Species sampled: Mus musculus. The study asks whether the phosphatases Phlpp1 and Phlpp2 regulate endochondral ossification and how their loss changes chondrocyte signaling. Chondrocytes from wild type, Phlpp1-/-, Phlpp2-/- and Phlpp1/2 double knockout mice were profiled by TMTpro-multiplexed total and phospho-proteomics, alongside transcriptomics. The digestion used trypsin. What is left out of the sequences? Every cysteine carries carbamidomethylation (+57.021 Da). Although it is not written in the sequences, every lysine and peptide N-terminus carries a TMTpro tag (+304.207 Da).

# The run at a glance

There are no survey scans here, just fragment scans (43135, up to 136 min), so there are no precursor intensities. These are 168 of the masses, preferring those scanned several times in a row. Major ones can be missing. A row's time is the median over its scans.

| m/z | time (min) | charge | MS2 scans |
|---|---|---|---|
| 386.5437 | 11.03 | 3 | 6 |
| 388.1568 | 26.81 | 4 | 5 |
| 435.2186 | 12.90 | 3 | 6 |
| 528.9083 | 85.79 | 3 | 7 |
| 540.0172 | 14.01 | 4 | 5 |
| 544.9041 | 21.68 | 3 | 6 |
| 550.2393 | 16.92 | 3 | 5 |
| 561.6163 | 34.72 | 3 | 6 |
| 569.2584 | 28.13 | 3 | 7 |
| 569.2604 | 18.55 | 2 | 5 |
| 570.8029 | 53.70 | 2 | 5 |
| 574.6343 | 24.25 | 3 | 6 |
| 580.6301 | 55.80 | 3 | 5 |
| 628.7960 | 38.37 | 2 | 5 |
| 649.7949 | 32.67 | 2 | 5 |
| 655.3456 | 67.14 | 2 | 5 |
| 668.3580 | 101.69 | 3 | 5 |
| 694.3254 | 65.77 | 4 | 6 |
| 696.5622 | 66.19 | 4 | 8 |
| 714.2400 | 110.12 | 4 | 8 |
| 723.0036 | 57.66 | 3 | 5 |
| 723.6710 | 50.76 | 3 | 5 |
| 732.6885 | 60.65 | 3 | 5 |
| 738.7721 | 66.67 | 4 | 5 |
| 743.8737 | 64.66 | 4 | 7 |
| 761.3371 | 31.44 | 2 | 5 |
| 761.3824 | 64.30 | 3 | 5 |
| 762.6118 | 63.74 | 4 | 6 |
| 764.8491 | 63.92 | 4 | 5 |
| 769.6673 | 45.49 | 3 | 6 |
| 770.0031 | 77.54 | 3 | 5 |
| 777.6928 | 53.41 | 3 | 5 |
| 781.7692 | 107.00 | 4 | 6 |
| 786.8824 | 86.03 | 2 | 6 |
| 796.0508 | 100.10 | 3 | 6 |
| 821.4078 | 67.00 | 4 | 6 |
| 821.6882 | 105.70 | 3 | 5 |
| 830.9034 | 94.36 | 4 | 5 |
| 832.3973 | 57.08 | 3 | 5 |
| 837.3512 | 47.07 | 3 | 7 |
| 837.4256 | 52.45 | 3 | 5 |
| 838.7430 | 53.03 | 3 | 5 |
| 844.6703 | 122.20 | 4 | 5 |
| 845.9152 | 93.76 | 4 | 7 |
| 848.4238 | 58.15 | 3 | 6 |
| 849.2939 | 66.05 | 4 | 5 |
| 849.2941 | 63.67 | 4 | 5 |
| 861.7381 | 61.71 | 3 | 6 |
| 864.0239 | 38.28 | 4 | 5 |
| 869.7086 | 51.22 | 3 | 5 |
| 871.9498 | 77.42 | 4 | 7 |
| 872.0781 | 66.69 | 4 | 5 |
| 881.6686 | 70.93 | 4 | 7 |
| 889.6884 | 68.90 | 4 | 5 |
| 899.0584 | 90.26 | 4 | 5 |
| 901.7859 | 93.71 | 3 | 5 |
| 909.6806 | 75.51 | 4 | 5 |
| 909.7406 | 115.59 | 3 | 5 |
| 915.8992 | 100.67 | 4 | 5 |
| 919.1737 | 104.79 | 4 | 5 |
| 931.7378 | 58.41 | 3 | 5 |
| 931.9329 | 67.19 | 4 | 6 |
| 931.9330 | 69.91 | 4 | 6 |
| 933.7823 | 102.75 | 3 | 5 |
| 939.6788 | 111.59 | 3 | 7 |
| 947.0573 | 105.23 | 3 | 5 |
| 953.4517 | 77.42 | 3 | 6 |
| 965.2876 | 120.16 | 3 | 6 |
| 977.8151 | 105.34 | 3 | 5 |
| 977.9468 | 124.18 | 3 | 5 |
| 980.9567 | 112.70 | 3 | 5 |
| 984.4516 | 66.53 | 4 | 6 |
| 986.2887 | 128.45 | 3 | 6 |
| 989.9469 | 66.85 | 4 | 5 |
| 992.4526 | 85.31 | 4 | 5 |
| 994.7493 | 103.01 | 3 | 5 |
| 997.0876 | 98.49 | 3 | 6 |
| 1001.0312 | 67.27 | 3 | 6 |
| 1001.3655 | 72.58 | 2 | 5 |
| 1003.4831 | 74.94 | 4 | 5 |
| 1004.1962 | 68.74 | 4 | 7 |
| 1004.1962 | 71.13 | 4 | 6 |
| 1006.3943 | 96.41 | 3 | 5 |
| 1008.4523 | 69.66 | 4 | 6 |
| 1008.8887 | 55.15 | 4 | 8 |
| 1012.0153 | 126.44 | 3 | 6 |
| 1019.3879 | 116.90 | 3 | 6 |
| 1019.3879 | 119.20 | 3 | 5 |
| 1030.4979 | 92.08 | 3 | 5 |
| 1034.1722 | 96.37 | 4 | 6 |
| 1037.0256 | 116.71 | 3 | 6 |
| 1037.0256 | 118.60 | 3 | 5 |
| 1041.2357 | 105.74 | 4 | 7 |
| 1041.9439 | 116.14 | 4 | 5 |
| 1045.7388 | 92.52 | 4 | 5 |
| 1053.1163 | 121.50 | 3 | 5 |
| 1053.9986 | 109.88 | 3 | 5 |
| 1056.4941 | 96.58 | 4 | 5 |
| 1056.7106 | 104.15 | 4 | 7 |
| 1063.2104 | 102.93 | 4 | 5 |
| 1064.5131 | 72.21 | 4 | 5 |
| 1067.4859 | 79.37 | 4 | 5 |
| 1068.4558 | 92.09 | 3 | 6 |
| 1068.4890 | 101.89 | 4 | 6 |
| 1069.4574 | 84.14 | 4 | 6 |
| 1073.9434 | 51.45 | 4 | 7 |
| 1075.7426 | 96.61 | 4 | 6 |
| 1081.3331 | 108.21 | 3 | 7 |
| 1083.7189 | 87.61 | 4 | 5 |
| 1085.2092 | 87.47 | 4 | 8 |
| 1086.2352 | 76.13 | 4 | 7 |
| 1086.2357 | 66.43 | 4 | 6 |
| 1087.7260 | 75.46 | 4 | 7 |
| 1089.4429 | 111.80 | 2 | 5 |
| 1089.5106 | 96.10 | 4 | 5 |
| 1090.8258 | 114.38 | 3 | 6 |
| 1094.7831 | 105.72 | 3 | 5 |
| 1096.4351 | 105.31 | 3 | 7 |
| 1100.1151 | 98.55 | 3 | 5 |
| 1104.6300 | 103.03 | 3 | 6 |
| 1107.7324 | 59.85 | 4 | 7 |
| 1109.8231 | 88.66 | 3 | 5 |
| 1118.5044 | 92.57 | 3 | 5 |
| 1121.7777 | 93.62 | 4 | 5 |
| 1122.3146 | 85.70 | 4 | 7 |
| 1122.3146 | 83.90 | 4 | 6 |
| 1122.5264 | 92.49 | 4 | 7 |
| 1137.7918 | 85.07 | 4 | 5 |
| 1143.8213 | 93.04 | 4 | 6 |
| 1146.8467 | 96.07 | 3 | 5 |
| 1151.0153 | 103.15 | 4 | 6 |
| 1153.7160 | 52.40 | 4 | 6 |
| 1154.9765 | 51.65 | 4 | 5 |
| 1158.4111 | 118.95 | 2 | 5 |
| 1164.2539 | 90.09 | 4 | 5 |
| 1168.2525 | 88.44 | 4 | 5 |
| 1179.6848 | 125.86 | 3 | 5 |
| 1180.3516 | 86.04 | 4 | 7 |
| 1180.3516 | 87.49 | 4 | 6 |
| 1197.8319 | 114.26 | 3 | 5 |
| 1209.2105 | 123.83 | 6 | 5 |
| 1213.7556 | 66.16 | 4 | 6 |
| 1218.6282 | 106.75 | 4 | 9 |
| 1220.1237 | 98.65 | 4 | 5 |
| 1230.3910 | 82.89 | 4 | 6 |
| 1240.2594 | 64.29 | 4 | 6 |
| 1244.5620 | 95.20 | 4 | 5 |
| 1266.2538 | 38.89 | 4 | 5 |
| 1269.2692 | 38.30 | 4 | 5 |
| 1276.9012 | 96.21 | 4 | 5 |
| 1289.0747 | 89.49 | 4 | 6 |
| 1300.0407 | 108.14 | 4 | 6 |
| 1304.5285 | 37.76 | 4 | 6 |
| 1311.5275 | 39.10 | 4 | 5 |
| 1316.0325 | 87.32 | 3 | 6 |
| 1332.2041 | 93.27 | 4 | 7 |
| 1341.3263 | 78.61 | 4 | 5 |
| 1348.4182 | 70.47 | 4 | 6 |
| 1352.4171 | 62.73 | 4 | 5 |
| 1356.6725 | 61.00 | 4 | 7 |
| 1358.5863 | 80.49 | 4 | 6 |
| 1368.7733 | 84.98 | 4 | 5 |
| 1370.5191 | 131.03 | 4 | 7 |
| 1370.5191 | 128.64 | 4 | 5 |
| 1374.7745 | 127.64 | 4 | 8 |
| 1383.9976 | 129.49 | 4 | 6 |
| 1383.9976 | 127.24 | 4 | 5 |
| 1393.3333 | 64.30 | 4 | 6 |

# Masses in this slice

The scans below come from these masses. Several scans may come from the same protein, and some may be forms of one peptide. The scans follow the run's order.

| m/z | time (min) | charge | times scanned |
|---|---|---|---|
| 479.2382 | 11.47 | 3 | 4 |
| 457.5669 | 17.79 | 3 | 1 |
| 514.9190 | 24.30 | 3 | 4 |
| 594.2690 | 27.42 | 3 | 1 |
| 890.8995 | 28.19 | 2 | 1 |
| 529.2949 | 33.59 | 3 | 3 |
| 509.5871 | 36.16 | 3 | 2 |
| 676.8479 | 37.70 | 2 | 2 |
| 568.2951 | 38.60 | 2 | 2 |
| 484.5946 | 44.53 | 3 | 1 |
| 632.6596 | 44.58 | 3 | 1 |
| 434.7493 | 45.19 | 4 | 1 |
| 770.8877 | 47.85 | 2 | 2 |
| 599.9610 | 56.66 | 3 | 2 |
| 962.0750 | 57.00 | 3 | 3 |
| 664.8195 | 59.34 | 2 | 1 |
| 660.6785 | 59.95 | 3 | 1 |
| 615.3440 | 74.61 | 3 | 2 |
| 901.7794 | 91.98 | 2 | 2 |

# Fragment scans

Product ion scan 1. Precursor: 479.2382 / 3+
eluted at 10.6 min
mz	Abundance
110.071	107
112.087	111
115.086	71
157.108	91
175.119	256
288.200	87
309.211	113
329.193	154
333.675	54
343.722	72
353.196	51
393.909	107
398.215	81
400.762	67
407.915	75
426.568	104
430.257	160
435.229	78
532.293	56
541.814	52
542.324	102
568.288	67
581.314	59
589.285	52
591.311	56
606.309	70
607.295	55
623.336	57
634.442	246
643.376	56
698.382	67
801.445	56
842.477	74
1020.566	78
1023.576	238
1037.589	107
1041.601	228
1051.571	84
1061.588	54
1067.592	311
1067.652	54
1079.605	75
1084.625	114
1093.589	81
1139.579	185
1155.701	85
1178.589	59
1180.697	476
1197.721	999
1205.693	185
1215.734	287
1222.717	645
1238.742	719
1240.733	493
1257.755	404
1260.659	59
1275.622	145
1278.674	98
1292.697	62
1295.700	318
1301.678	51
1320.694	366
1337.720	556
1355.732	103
Best candidate: no peptide assigned

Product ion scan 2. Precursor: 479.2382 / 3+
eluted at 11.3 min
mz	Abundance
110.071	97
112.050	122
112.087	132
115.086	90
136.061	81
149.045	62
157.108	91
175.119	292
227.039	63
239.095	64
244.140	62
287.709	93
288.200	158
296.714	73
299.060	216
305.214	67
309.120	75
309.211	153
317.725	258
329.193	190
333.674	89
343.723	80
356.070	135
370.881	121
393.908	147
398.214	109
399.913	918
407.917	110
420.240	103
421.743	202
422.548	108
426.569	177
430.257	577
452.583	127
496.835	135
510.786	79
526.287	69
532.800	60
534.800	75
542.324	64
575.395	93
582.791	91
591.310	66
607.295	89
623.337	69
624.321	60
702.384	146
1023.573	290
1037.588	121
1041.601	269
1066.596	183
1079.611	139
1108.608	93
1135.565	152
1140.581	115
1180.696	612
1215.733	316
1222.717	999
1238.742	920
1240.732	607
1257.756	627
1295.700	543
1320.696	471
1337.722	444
Best candidate: RRPS(ph)RGS(ph)R
Certainty: 50%
Source protein: SWI/SNF-related matrix-associated actin-dependent regulator of chromatin subfamily A member 4 (Smarca4, Q3TKT4), if the peptide is right
Explained peaks: imm R-NH3 112.087; y1-H2O+ 157.108; y1+ 175.119; y2-H3PO4+ 244.140; intact tag 305.214; b2++ 309.211; b5+ 1037.588

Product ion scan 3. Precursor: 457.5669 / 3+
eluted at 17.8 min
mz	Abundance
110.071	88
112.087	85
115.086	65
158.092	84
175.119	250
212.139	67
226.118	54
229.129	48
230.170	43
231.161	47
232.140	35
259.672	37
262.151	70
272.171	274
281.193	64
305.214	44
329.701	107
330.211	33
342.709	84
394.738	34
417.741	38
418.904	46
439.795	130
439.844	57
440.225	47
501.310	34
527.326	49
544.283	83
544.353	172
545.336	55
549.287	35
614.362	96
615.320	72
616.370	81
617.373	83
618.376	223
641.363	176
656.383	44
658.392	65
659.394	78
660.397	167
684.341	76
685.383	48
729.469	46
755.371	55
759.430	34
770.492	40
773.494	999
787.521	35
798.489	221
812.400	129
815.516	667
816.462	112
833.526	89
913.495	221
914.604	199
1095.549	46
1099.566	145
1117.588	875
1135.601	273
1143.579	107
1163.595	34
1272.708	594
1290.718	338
Best candidate: RGAS(ph)ASPQGR
Certainty: 90%
Source protein: Serine/arginine repetitive matrix protein 1 (Srrm1, Q52KI8)
Explained peaks: imm R-NH3 112.087; y1-NH3+ 158.092; y1+ 175.119; y4++ 229.129; b1++ 231.161; y2+ 232.140; b2++ 259.672; intact tag 305.214; b4-H3PO4++ 329.701; y4-NH3+ 440.225; b2-NH3+ 501.310; y5+ 544.283; y6+ 615.320; b4-H3PO4+ 658.392; y7-H3PO4+ 684.341; y8-H3PO4+ 755.371; y9-H3PO4+ 812.400; b6-H3PO4+ 816.462

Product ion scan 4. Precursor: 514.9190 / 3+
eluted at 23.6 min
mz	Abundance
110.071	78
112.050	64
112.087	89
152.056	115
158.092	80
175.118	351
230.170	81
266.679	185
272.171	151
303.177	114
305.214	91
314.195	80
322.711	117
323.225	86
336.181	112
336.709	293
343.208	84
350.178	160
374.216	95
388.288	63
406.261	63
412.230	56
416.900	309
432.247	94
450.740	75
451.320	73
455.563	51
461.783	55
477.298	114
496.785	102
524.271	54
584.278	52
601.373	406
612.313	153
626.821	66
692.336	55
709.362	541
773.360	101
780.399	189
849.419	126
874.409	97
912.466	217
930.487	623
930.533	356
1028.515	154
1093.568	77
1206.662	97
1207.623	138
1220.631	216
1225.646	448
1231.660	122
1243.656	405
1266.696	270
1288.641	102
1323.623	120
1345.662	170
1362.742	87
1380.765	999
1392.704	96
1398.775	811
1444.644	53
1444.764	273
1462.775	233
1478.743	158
Best candidate: ARS(ph)APPM(ox)EGAR
Certainty: 99%
Source protein: Prostate tumor-overexpressed gene 1 protein homolog (Ptov1, Q91VU8)
Explained peaks: imm R-NH3 112.087; y1-NH3+ 158.092; y1+ 175.118; b2++ 266.679; y3+ 303.177; intact tag 305.214; b4-H3PO4++ 336.709; b3++ 350.178; b3-H3PO4+ 601.373; y6-CH4SO+ 612.313; y7-CH4SO+ 709.362; y7+ 773.360; y8-CH4SO+ 780.399

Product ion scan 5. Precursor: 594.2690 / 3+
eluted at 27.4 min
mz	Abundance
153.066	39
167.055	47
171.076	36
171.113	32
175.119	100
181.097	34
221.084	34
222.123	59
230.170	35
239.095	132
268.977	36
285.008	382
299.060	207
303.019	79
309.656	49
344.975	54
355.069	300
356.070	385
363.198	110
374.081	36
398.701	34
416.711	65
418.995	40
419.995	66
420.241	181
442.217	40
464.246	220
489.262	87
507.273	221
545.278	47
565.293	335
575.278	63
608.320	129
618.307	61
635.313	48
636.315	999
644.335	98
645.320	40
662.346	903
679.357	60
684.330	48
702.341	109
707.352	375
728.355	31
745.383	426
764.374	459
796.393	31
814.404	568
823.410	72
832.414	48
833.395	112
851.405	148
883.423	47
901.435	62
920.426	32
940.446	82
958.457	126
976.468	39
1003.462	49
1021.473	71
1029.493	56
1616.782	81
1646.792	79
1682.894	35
Best candidate: DSEAGSST(ph)PTTSTR
Certainty: 98%
Source protein: SWI/SNF-related matrix-associated actin-dependent regulator of chromatin subfamily A member 4 (Smarca4, Q3TKT4)
Explained peaks: y1+ 175.119; y3+ 363.198; y8-H3PO4++ 416.711; b1+ 420.241; y4+ 464.246; b2-H2O+ 489.262; b2+ 507.273; y5+ 565.293; a3+ 608.320; b3-H2O+ 618.307; b3+ 636.315; y6-H2O+ 644.335; y6-NH3+ 645.320; y6+ 662.346; a4+ 679.357; b4+ 707.352; y7-H3PO4+ 745.383; b5+ 764.374; a6+ 823.410; y8-H3PO4+ 832.414; b6-H2O+ 833.395; b6+ 851.405; b7-H2O+ 920.426; y10-H3PO4+ 976.468; b8-H3PO4+ 1021.473

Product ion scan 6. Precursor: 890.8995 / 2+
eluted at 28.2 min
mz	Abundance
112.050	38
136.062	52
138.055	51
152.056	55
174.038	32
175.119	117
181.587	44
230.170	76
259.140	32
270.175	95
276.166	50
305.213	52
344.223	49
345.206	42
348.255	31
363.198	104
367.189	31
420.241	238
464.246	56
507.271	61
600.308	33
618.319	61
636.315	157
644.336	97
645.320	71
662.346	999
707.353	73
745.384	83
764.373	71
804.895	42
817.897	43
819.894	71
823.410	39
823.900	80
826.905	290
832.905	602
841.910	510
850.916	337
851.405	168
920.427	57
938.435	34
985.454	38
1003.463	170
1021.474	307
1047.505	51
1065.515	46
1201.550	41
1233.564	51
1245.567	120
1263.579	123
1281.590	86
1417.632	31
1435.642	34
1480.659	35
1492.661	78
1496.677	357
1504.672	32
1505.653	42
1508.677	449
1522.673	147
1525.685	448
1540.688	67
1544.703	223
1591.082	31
The same neutral mass as scan 5, in a different charge state. The peaks in common include that scan's b3+, b4+, b5+, b6+, y1+, y3+, y4+ and y6+.
Best candidate: DSEAGSST(ph)PTTSTR
Certainty: 98%
Source protein: SWI/SNF-related matrix-associated actin-dependent regulator of chromatin subfamily A member 4 (Smarca4, Q3TKT4)
Explained peaks: y1+ 175.119; y2-NH3+ 259.140; y2+ 276.166; intact tag 305.213; y3+ 363.198; b1+ 420.241; y4+ 464.246; b2+ 507.271; b3+ 636.315; y6-H2O+ 644.336; y6-NH3+ 645.320; y6+ 662.346; b4+ 707.353; y7-H3PO4+ 745.384; b5+ 764.373; a6+ 823.410; precursor-H3PO4++ 841.910; b6+ 851.405; b7-H2O+ 920.427; b7+ 938.435; b8-H3PO4+ 1021.474; y11-H3PO4+ 1047.505; y13-H3PO4+ 1263.579

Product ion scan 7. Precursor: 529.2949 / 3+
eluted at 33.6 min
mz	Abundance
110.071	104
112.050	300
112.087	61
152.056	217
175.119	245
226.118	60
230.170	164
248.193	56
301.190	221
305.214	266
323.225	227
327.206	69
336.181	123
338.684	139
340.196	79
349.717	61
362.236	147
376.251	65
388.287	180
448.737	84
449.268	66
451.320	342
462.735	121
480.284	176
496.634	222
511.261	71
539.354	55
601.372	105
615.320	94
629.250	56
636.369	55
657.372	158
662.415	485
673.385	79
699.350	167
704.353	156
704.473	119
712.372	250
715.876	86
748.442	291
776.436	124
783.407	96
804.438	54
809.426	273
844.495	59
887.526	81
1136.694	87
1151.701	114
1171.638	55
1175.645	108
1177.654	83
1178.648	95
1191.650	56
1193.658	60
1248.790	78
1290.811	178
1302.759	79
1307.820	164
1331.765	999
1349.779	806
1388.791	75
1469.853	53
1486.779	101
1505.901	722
Best candidate: ARS(ph)PQPNK
Certainty: 99%
Source protein: Serine/arginine repetitive matrix protein 1 (Srrm1, Q52KI8)
Explained peaks: imm R-NH3 112.087; b3-H3PO4++ 301.190; intact tag 305.214; b4-H3PO4++ 349.717; b1+ 376.251; y1+ 451.320; b5++ 462.735; precursor-H3PO4+++ 496.634; b6++ 511.261; b3-H3PO4+ 601.372; y3+ 662.415; b3+ 699.350; y5+ 887.526

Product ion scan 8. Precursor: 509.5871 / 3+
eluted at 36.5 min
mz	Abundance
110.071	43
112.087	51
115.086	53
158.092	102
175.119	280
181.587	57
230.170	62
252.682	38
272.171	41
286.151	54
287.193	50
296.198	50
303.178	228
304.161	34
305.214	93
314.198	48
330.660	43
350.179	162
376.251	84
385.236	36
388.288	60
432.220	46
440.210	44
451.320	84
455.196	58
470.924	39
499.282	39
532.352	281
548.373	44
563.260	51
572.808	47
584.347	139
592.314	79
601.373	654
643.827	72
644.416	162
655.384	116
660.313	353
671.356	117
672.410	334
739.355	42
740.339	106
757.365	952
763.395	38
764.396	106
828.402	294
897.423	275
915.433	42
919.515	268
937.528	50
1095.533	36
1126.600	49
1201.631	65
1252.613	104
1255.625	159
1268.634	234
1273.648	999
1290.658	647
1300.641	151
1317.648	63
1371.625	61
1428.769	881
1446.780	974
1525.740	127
Against scan 4, this peptide measures about 16.00 Da lighter. Recurring here: that scan's b3++, y1+ and y3+. Moved by the same mass: that scan's y7+ to 757.365.
Best candidate: ARS(ph)APPMEGAR
Certainty: 99%
Source protein: Prostate tumor-overexpressed gene 1 protein homolog (Ptov1, Q91VU8)
Explained peaks: imm R-NH3 112.087; y1-NH3+ 158.092; y1+ 175.119; y3-NH3+ 286.151; y3+ 303.178; intact tag 305.214; y6++ 330.660; b3++ 350.179; b1+ 376.251; b5-H3PO4++ 385.236; y4+ 432.220; internal PPME 455.196; b7-H3PO4++ 499.282; b2+ 532.352; y5+ 563.260; b9-H3PO4++ 592.314; b3-H3PO4+ 601.373; y6+ 660.313; a3+ 671.356; b4-H3PO4+ 672.410; y7-H2O+ 739.355; y7-NH3+ 740.339; y7+ 757.365; y8+ 828.402; y9-H3PO4+ 897.423; b7+ 1095.533; b8-H3PO4+ 1126.600

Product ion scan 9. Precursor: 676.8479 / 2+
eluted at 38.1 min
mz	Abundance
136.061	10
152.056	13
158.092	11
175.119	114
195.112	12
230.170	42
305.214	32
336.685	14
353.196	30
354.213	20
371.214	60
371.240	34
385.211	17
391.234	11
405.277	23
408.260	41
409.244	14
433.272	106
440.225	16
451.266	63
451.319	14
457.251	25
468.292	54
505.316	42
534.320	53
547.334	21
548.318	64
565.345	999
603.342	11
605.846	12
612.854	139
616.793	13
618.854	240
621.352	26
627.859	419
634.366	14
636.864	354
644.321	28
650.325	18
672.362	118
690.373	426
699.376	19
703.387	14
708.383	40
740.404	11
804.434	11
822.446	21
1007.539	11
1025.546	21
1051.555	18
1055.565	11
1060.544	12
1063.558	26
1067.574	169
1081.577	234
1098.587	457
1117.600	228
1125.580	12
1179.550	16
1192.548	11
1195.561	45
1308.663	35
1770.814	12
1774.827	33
Best candidate: QTSS(ph)PPPVR
Certainty: 99%
Source protein: Serine/arginine repetitive matrix protein 1 (Srrm1, Q52KI8)
Explained peaks: y1-NH3+ 158.092; y1+ 175.119; internal PP 195.112; intact tag 305.214; y3-NH3+ 354.213; y3+ 371.240; internal PPPV 391.234; a1+ 405.277; b1+ 433.272; y4-NH3+ 451.266; y4+ 468.292; b2+ 534.320; y5-NH3+ 548.318; y5+ 565.345; b3-H2O+ 603.342; b3+ 621.352; precursor-H3PO4++ 627.859; y6-H3PO4+ 634.366; b4-H3PO4+ 690.373; y8-H3PO4+ 822.446

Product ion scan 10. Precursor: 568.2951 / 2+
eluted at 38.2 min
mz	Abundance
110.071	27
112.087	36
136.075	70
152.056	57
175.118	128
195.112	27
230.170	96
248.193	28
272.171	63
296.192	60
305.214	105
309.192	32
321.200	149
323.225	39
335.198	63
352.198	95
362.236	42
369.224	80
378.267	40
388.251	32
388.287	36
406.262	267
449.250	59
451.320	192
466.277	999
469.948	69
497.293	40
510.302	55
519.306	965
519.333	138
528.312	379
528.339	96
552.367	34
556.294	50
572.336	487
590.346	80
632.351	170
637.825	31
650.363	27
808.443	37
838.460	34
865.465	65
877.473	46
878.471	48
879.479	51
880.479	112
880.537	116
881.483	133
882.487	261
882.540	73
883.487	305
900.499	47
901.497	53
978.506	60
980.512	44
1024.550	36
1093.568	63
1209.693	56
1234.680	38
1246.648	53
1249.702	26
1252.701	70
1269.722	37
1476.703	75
Best candidate: TPS(ph)PPPR
Certainty: 98%
Source protein: Serine/arginine repetitive matrix protein 1 (Srrm1, Q52KI8)
Explained peaks: imm R-NH3 112.087; y1+ 175.118; internal PP 195.112; y2+ 272.171; intact tag 305.214; y3-NH3+ 352.198; y3+ 369.224; a1+ 378.267; b1+ 406.262; y4-NH3+ 449.250; y4+ 466.277; precursor-H3PO4++ 519.306; b3-H3PO4+ 572.336; y6-H3PO4+ 632.351

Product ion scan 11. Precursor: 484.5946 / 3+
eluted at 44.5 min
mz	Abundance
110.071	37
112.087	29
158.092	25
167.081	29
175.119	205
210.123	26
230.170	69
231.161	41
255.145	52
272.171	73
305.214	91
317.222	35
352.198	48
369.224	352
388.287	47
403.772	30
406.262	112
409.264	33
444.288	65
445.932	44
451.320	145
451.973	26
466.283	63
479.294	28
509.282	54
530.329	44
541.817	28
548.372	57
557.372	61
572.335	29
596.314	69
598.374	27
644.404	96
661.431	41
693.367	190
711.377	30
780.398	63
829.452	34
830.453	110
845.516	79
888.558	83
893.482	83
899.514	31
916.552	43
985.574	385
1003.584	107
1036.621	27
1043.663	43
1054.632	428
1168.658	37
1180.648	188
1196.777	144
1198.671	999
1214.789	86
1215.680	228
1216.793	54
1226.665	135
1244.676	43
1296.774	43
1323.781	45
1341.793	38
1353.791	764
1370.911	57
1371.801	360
Best candidate: RLSPSAS(ph)PPR
Certainty: 98%
Source protein: Serine/arginine repetitive matrix protein 1 (Srrm1, Q52KI8)
Explained peaks: imm R-NH3 112.087; y1-NH3+ 158.092; y1+ 175.119; b1++ 231.161; y2-NH3+ 255.145; y2+ 272.171; intact tag 305.214; y3-NH3+ 352.198; y3+ 369.224; y5-H3PO4+ 509.282; b8-H3PO4++ 541.817; b2-NH3+ 557.372; y6-H3PO4+ 596.314; b3-NH3+ 644.404; b3+ 661.431; y7-H3PO4+ 693.367; y8-H3PO4+ 780.398; b5+ 845.516; a6+ 888.558; y9-H3PO4+ 893.482; b6+ 916.552; b7-H3PO4+ 985.574

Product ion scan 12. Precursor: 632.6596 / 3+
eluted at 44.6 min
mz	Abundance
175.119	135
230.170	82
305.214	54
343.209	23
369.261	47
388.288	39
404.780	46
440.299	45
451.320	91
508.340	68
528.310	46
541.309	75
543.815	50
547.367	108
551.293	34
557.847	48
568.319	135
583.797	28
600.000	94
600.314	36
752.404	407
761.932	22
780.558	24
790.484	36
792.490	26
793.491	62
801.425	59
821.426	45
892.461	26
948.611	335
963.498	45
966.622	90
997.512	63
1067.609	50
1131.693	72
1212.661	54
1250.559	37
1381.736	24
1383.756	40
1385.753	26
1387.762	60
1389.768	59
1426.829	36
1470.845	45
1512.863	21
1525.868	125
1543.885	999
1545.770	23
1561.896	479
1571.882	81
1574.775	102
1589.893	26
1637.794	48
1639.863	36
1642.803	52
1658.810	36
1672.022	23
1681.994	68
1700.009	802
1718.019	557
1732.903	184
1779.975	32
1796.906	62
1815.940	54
Best candidate: KAAS(ph)PSPQS(ph)VR
Certainty: 70%
Alternative assignments: KAAS(ph)PS(ph)PQSVR (prob. 20%); KAASPS(ph)PQS(ph)VR (prob. 5%)
Source protein: a variant or close relative of Serine/arginine repetitive matrix protein 1 (Srrm1, Q52KI8)
Explained peaks (best match): y1+ 175.119; intact tag 305.214; y3-H3PO4+ 343.209; b1++ 369.261; b2++ 404.780; b3++ 440.299; y5-H3PO4+ 568.319; precursor-H3PO4+++ 600.000; y7-H3PO4+ 752.404; a2+ 780.558; b4-H3PO4+ 948.611; b6-H2O+ 1212.661

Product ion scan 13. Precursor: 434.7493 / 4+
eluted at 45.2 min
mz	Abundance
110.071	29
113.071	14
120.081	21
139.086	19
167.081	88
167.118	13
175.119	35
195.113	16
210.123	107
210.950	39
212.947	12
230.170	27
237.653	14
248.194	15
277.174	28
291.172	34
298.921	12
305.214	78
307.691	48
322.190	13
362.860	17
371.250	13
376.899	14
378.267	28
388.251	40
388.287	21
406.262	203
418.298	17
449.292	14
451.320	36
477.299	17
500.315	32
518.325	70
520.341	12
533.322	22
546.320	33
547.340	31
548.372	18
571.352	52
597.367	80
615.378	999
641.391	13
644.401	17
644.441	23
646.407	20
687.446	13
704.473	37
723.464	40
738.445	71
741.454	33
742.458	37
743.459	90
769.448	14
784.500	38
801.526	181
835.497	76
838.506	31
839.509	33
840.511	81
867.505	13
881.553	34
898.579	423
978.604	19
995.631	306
Best candidate: TAS(ph)PPPPPKR
Certainty: 99%
Source protein: Serine/arginine repetitive matrix protein 1 (Srrm1, Q52KI8)
Explained peaks: y1+ 175.119; intact tag 305.214; a1+ 378.267; b1+ 406.262; b2+ 477.299; b3-H3PO4+ 546.320; y3-NH3+ 687.446; y3+ 704.473; y4-NH3+ 784.500; y4+ 801.526; y5-NH3+ 881.553; y5+ 898.579; y6-NH3+ 978.604; y6+ 995.631

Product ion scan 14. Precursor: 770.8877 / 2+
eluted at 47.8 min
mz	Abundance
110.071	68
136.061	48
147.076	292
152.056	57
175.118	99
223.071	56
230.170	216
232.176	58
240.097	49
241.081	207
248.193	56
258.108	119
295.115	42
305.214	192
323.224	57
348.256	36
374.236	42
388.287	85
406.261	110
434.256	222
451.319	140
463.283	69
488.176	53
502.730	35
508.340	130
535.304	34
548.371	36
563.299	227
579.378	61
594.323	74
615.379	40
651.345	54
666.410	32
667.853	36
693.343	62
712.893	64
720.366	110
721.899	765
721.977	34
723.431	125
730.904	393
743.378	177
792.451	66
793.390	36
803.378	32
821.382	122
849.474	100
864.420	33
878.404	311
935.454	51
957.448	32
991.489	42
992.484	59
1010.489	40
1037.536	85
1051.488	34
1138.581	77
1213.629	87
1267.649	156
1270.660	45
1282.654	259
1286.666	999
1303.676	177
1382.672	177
Best candidate: TGMGS(ph)GSAGK
Certainty: 99%
Source protein: C2 domain-containing protein 5 (C2cd5, A0A0N4SW93)
Explained peaks: intact tag 305.214; b1+ 406.261; y1+ 451.319; b2+ 463.283; y2+ 508.340; y3+ 579.378; b3+ 594.323; b4+ 651.345; y4+ 666.410; b5-H3PO4+ 720.366; precursor-H3PO4++ 721.899; y5+ 723.431; y6-H3PO4+ 792.451; y7-H3PO4+ 849.474; b7-H3PO4+ 864.420; b8-H3PO4+ 935.454; b9-H3PO4+ 992.484; y9-H3PO4+ 1037.536

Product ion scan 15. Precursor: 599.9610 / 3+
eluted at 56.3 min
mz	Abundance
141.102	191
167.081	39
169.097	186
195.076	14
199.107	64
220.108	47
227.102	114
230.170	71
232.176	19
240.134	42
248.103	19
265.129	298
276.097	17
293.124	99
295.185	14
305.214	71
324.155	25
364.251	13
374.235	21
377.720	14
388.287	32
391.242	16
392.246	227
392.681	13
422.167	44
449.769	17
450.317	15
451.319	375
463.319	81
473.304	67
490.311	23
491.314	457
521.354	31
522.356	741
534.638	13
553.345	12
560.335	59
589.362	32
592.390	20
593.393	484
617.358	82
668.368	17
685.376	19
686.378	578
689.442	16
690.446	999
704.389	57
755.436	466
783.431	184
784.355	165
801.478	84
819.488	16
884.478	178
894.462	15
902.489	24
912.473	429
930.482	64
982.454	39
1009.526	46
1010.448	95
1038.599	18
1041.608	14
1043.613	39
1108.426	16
Best candidate: SVS(ph)GS(ph)PEPAAK
Certainty: 99%
Source protein: Serine/arginine repetitive matrix protein 1 (Srrm1, Q52KI8)
Explained peaks: internal PA-CO 141.102; internal PA 169.097; internal PE-CO 199.107; internal PE 227.102; internal PAA 240.134; intact tag 305.214; internal PEP 324.155; a1+ 364.251; b1+ 392.246; y6-H2O++ 449.769; y1+ 451.319; a2+ 463.319; b2-H2O+ 473.304; b2+ 491.314; y2+ 522.356; b3-H3PO4+ 560.335; y3+ 593.393; b4-H3PO4+ 617.358; y4+ 690.446; b5-H3PO4+ 784.355; y5-H2O+ 801.478; y5+ 819.488; b7-H3PO4+ 1010.448; b7+ 1108.426

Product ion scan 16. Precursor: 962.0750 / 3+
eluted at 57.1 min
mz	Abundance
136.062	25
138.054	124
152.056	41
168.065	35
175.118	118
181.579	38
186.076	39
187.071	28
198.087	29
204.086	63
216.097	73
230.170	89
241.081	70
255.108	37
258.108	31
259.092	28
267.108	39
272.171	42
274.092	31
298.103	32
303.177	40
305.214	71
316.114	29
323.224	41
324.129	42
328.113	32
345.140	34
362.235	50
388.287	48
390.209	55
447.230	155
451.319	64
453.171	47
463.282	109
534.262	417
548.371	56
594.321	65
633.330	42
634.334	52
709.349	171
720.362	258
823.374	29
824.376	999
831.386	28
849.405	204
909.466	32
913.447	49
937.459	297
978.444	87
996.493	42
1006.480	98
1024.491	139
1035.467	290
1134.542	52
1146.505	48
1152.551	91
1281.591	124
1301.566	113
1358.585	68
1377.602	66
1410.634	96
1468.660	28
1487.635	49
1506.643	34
Best candidate: GTMDDISQEEGS(ph)SQGEESVSGSQR
Certainty: 50%
Alternative assignments: GTMDDISQEEGSS(ph)QGEESVSGSQR (prob. 45%)
Source protein: Structural maintenance of chromosomes protein 1A (Smc1a, Q9CU62)
Explained peaks (best match): y1+ 175.118; internal EG 187.071; internal SQ-H2O 198.087; internal SQ 216.097; internal EE-H2O 241.081; internal QE 258.108; internal EE 259.092; internal EEG-H2O 298.103; y2+ 303.177; intact tag 305.214; internal EEG 316.114; internal SQE 345.140; b1+ 362.235; y3+ 390.209; y4+ 447.230; b2+ 463.282; y5+ 534.262; b3+ 594.321; y6+ 633.330; b4+ 709.349; y7+ 720.362; b5+ 824.376; y8-H2O+ 831.386; y8+ 849.405; a6+ 909.466; b6+ 937.459; y9+ 978.444; a7+ 996.493; b7-H2O+ 1006.480; b7+ 1024.491; y10+ 1035.467; b8-H2O+ 1134.542; y11-NH3+ 1146.505; b8+ 1152.551; b9+ 1281.591; b10+ 1410.634

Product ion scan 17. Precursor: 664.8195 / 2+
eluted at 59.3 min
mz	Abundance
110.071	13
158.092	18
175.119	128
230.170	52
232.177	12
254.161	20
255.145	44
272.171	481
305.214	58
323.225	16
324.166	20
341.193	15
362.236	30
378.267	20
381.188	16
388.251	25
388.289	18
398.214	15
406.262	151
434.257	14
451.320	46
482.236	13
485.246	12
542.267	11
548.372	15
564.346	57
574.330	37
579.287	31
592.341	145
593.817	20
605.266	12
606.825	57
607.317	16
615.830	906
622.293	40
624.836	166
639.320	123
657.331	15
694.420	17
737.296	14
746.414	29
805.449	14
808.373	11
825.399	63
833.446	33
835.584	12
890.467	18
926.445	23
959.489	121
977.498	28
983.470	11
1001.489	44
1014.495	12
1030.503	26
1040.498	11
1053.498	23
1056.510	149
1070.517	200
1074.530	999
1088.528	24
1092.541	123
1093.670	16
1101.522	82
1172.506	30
Best candidate: TWPGSGS(ph)PR
Certainty: 99%
Source protein: Diacylglycerol kinase theta (Dgkq, Q6P5E8)
Explained peaks: y1-NH3+ 158.092; y1+ 175.119; y2-H2O+ 254.161; y2-NH3+ 255.145; y2+ 272.171; intact tag 305.214; y3-H3PO4+ 341.193; a1+ 378.267; y4-H3PO4+ 398.214; b1+ 406.262; y5-H3PO4+ 485.246; y6-H3PO4+ 542.267; a2+ 564.346; b2-H2O+ 574.330; b2+ 592.341; precursor-H3PO4++ 615.830; y7-H3PO4+ 639.320; y7+ 737.296; b4+ 746.414; a5+ 805.449; y8-H3PO4+ 825.399; b5+ 833.446; b6+ 890.467; b7-H3PO4+ 959.489

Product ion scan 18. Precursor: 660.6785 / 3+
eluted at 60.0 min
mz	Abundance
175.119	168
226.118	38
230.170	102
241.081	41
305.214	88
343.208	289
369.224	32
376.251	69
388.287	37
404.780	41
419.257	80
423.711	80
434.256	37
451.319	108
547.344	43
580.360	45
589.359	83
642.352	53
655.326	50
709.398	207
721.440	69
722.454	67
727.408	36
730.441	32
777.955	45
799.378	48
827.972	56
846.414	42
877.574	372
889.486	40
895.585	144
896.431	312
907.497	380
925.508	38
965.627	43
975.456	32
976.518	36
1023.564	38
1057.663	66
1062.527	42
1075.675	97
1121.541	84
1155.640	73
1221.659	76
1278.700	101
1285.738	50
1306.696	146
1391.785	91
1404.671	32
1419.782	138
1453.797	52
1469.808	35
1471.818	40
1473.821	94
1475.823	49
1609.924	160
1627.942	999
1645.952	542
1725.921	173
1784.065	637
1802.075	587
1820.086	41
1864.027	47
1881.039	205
Best candidate: AKS(ph)PTPSLS(ph)PAR
Certainty: 40%
Alternative assignments: AKS(ph)PTPS(ph)LSPAR (prob. 25%); AKSPT(ph)PSLS(ph)PAR (prob. 15%); AKS(ph)PT(ph)PSLSPAR (prob. 15%)
Source protein: Serine/arginine repetitive matrix protein 1 (Srrm1, Q52KI8)
Explained peaks (best match): y1+ 175.119; intact tag 305.214; y3+ 343.208; b1+ 376.251; b2++ 404.780; y7-H3PO4+ 709.398; b8-NH3++ 727.408; b3-H3PO4+ 877.574; y9-H3PO4+ 907.497; b5-H3PO4+ 1075.675; b5-H2O+ 1155.640; b8-NH3+ 1453.797

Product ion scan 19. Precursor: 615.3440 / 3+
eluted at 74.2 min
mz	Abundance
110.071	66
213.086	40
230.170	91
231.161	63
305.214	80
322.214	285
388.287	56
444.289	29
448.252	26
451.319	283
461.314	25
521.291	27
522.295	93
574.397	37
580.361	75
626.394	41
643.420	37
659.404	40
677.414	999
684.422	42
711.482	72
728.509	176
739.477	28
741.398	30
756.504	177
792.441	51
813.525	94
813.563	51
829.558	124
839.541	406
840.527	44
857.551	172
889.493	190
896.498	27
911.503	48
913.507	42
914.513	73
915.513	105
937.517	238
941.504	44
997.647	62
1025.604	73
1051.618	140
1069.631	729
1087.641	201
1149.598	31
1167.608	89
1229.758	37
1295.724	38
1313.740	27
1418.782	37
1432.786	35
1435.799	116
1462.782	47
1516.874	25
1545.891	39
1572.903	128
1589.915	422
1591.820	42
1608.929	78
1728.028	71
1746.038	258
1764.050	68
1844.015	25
Best candidate: RLS(ph)LTPDPEK
Certainty: 99%
Source protein: FK506-binding protein 15 (Fkbp15, Q6P9Q6)
Explained peaks: internal PD 213.086; b1++ 231.161; intact tag 305.214; b3-H3PO4++ 322.214; y1+ 451.319; b1+ 461.314; b2+ 574.397; y2+ 580.361; b3-H3PO4+ 643.420; y3-H2O+ 659.404; y3+ 677.414; b3+ 741.398; b4-H3PO4+ 756.504; y4+ 792.441; b5-H3PO4+ 857.551; y5+ 889.493; b5-H2O+ 937.517; b7-H3PO4+ 1069.631; b7-H2O+ 1149.598; b7+ 1167.608; b9-H3PO4+ 1295.724; precursor+ 1844.015

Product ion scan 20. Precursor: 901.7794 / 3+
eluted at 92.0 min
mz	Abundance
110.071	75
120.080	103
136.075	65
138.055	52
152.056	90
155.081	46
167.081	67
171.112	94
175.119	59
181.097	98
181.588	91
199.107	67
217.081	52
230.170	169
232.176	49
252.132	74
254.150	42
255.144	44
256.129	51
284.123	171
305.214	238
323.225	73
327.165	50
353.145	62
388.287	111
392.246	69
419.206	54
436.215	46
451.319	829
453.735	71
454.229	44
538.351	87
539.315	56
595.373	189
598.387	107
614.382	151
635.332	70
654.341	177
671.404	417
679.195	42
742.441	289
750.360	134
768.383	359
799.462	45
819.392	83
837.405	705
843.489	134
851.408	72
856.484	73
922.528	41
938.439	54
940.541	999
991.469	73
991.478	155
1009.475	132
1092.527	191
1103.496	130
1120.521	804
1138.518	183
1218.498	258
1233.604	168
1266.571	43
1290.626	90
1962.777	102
Best candidate: SFDNS(ph)PGELGSSSLPTAGYK selected as M+1
Certainty: 99%
Source protein: Protein AF-10 (Mllt10, O54826)
Explained peaks: imm F 120.080; imm Y 136.075; internal PG 155.081; internal LG 171.112; internal PT-H2O 181.097; internal PT 199.107; internal PGE 284.123; intact tag 305.214; internal PTAG 327.165; b1+ 392.246; y1+ 451.319; internal PGELG 454.229; b2+ 539.315; y2+ 614.382; b3+ 654.341; y3+ 671.404; y4+ 742.441; b4+ 768.383; b5-H3PO4+ 837.405; y5+ 843.489; y6-H2O+ 922.528; y6+ 940.541; b7-H3PO4+ 991.478; b8-H3PO4+ 1120.521; b8+ 1218.498; b9-H3PO4+ 1233.604; b10-H3PO4+ 1290.626

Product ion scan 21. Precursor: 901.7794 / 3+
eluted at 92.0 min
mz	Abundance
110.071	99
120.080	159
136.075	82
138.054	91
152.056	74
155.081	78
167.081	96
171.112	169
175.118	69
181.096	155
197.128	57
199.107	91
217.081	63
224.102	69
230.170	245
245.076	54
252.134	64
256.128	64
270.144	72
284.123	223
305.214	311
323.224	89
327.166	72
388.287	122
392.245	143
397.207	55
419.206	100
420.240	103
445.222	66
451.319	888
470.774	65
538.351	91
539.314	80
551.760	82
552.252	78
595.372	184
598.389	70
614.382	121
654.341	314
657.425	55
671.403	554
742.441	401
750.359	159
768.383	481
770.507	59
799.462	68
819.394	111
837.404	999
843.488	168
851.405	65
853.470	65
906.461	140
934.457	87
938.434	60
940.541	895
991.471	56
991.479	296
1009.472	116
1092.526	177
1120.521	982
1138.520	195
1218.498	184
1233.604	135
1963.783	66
Best candidate: SFDNS(ph)PGELGSSSLPTAGYK selected as M+1
Certainty: 99%
Source protein: Protein AF-10 (Mllt10, O54826)
Explained peaks: imm F 120.080; imm Y 136.075; internal PG 155.081; internal LG 171.112; internal PT-H2O 181.096; internal PT 199.107; internal PTA-H2O 252.134; internal PTA 270.144; internal PGE 284.123; intact tag 305.214; internal PTAG 327.166; b1+ 392.245; internal PGEL 397.207; y1+ 451.319; y6++ 470.774; b2+ 539.314; y2+ 614.382; b3+ 654.341; y3+ 671.403; y4+ 742.441; b4+ 768.383; b5-H3PO4+ 837.404; y5+ 843.488; b6-H3PO4+ 934.457; y6+ 940.541; b7-H3PO4+ 991.479; b8-H3PO4+ 1120.521; b8+ 1218.498; b9-H3PO4+ 1233.604

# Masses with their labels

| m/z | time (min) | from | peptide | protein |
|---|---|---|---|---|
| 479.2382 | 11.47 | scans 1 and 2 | RRPS(ph)RGS(ph)R (uncertain) | Smarca4, if the peptide is right |
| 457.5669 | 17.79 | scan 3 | RGAS(ph)ASPQGR | Srrm1 |
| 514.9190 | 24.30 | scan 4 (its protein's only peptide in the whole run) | ARS(ph)APPM(ox)EGAR | Ptov1 (rests on one peptide) |
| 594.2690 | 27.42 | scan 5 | DSEAGSST(ph)PTTSTR | Smarca4 |
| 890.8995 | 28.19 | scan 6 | DSEAGSST(ph)PTTSTR | Smarca4 |
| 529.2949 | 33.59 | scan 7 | ARS(ph)PQPNK | Srrm1 |
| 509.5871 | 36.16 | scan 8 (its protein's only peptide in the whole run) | ARS(ph)APPMEGAR | Ptov1 (rests on one peptide) |
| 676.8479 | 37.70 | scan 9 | QTSS(ph)PPPVR | Srrm1 |
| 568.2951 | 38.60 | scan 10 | TPS(ph)PPPR | Srrm1 |
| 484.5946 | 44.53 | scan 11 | RLSPSAS(ph)PPR | Srrm1 |
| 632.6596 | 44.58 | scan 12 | KAAS(ph)PSPQS(ph)VR (site uncertain) | a variant or close relative of Srrm1 |
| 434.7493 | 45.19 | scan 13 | TAS(ph)PPPPPKR | Srrm1 |
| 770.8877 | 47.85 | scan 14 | TGMGS(ph)GSAGK | C2cd5 |
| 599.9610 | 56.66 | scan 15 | SVS(ph)GS(ph)PEPAAK | Srrm1 |
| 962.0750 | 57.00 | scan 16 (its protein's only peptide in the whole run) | GTMDDISQEEGS(ph)SQGEESVSGSQR (site uncertain) | Smc1a (rests on one peptide) |
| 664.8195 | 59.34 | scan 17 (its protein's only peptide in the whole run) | TWPGSGS(ph)PR | Dgkq (rests on one peptide) |
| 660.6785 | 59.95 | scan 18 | AKS(ph)PTPSLS(ph)PAR (site uncertain) | Srrm1 |
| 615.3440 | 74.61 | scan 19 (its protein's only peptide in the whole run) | RLS(ph)LTPDPEK | Fkbp15 (rests on one peptide) |
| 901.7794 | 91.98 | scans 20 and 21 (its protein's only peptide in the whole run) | SFDNS(ph)PGELGSSSLPTAGYK selected as M+1 | Mllt10 (rests on one peptide) |

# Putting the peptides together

- Scans 3, 7, 9, 10, 11, 12, 13, 15 and 18: 9 peptides of Serine/arginine repetitive matrix protein 1 (Srrm1, Q52KI8) or of its close relatives.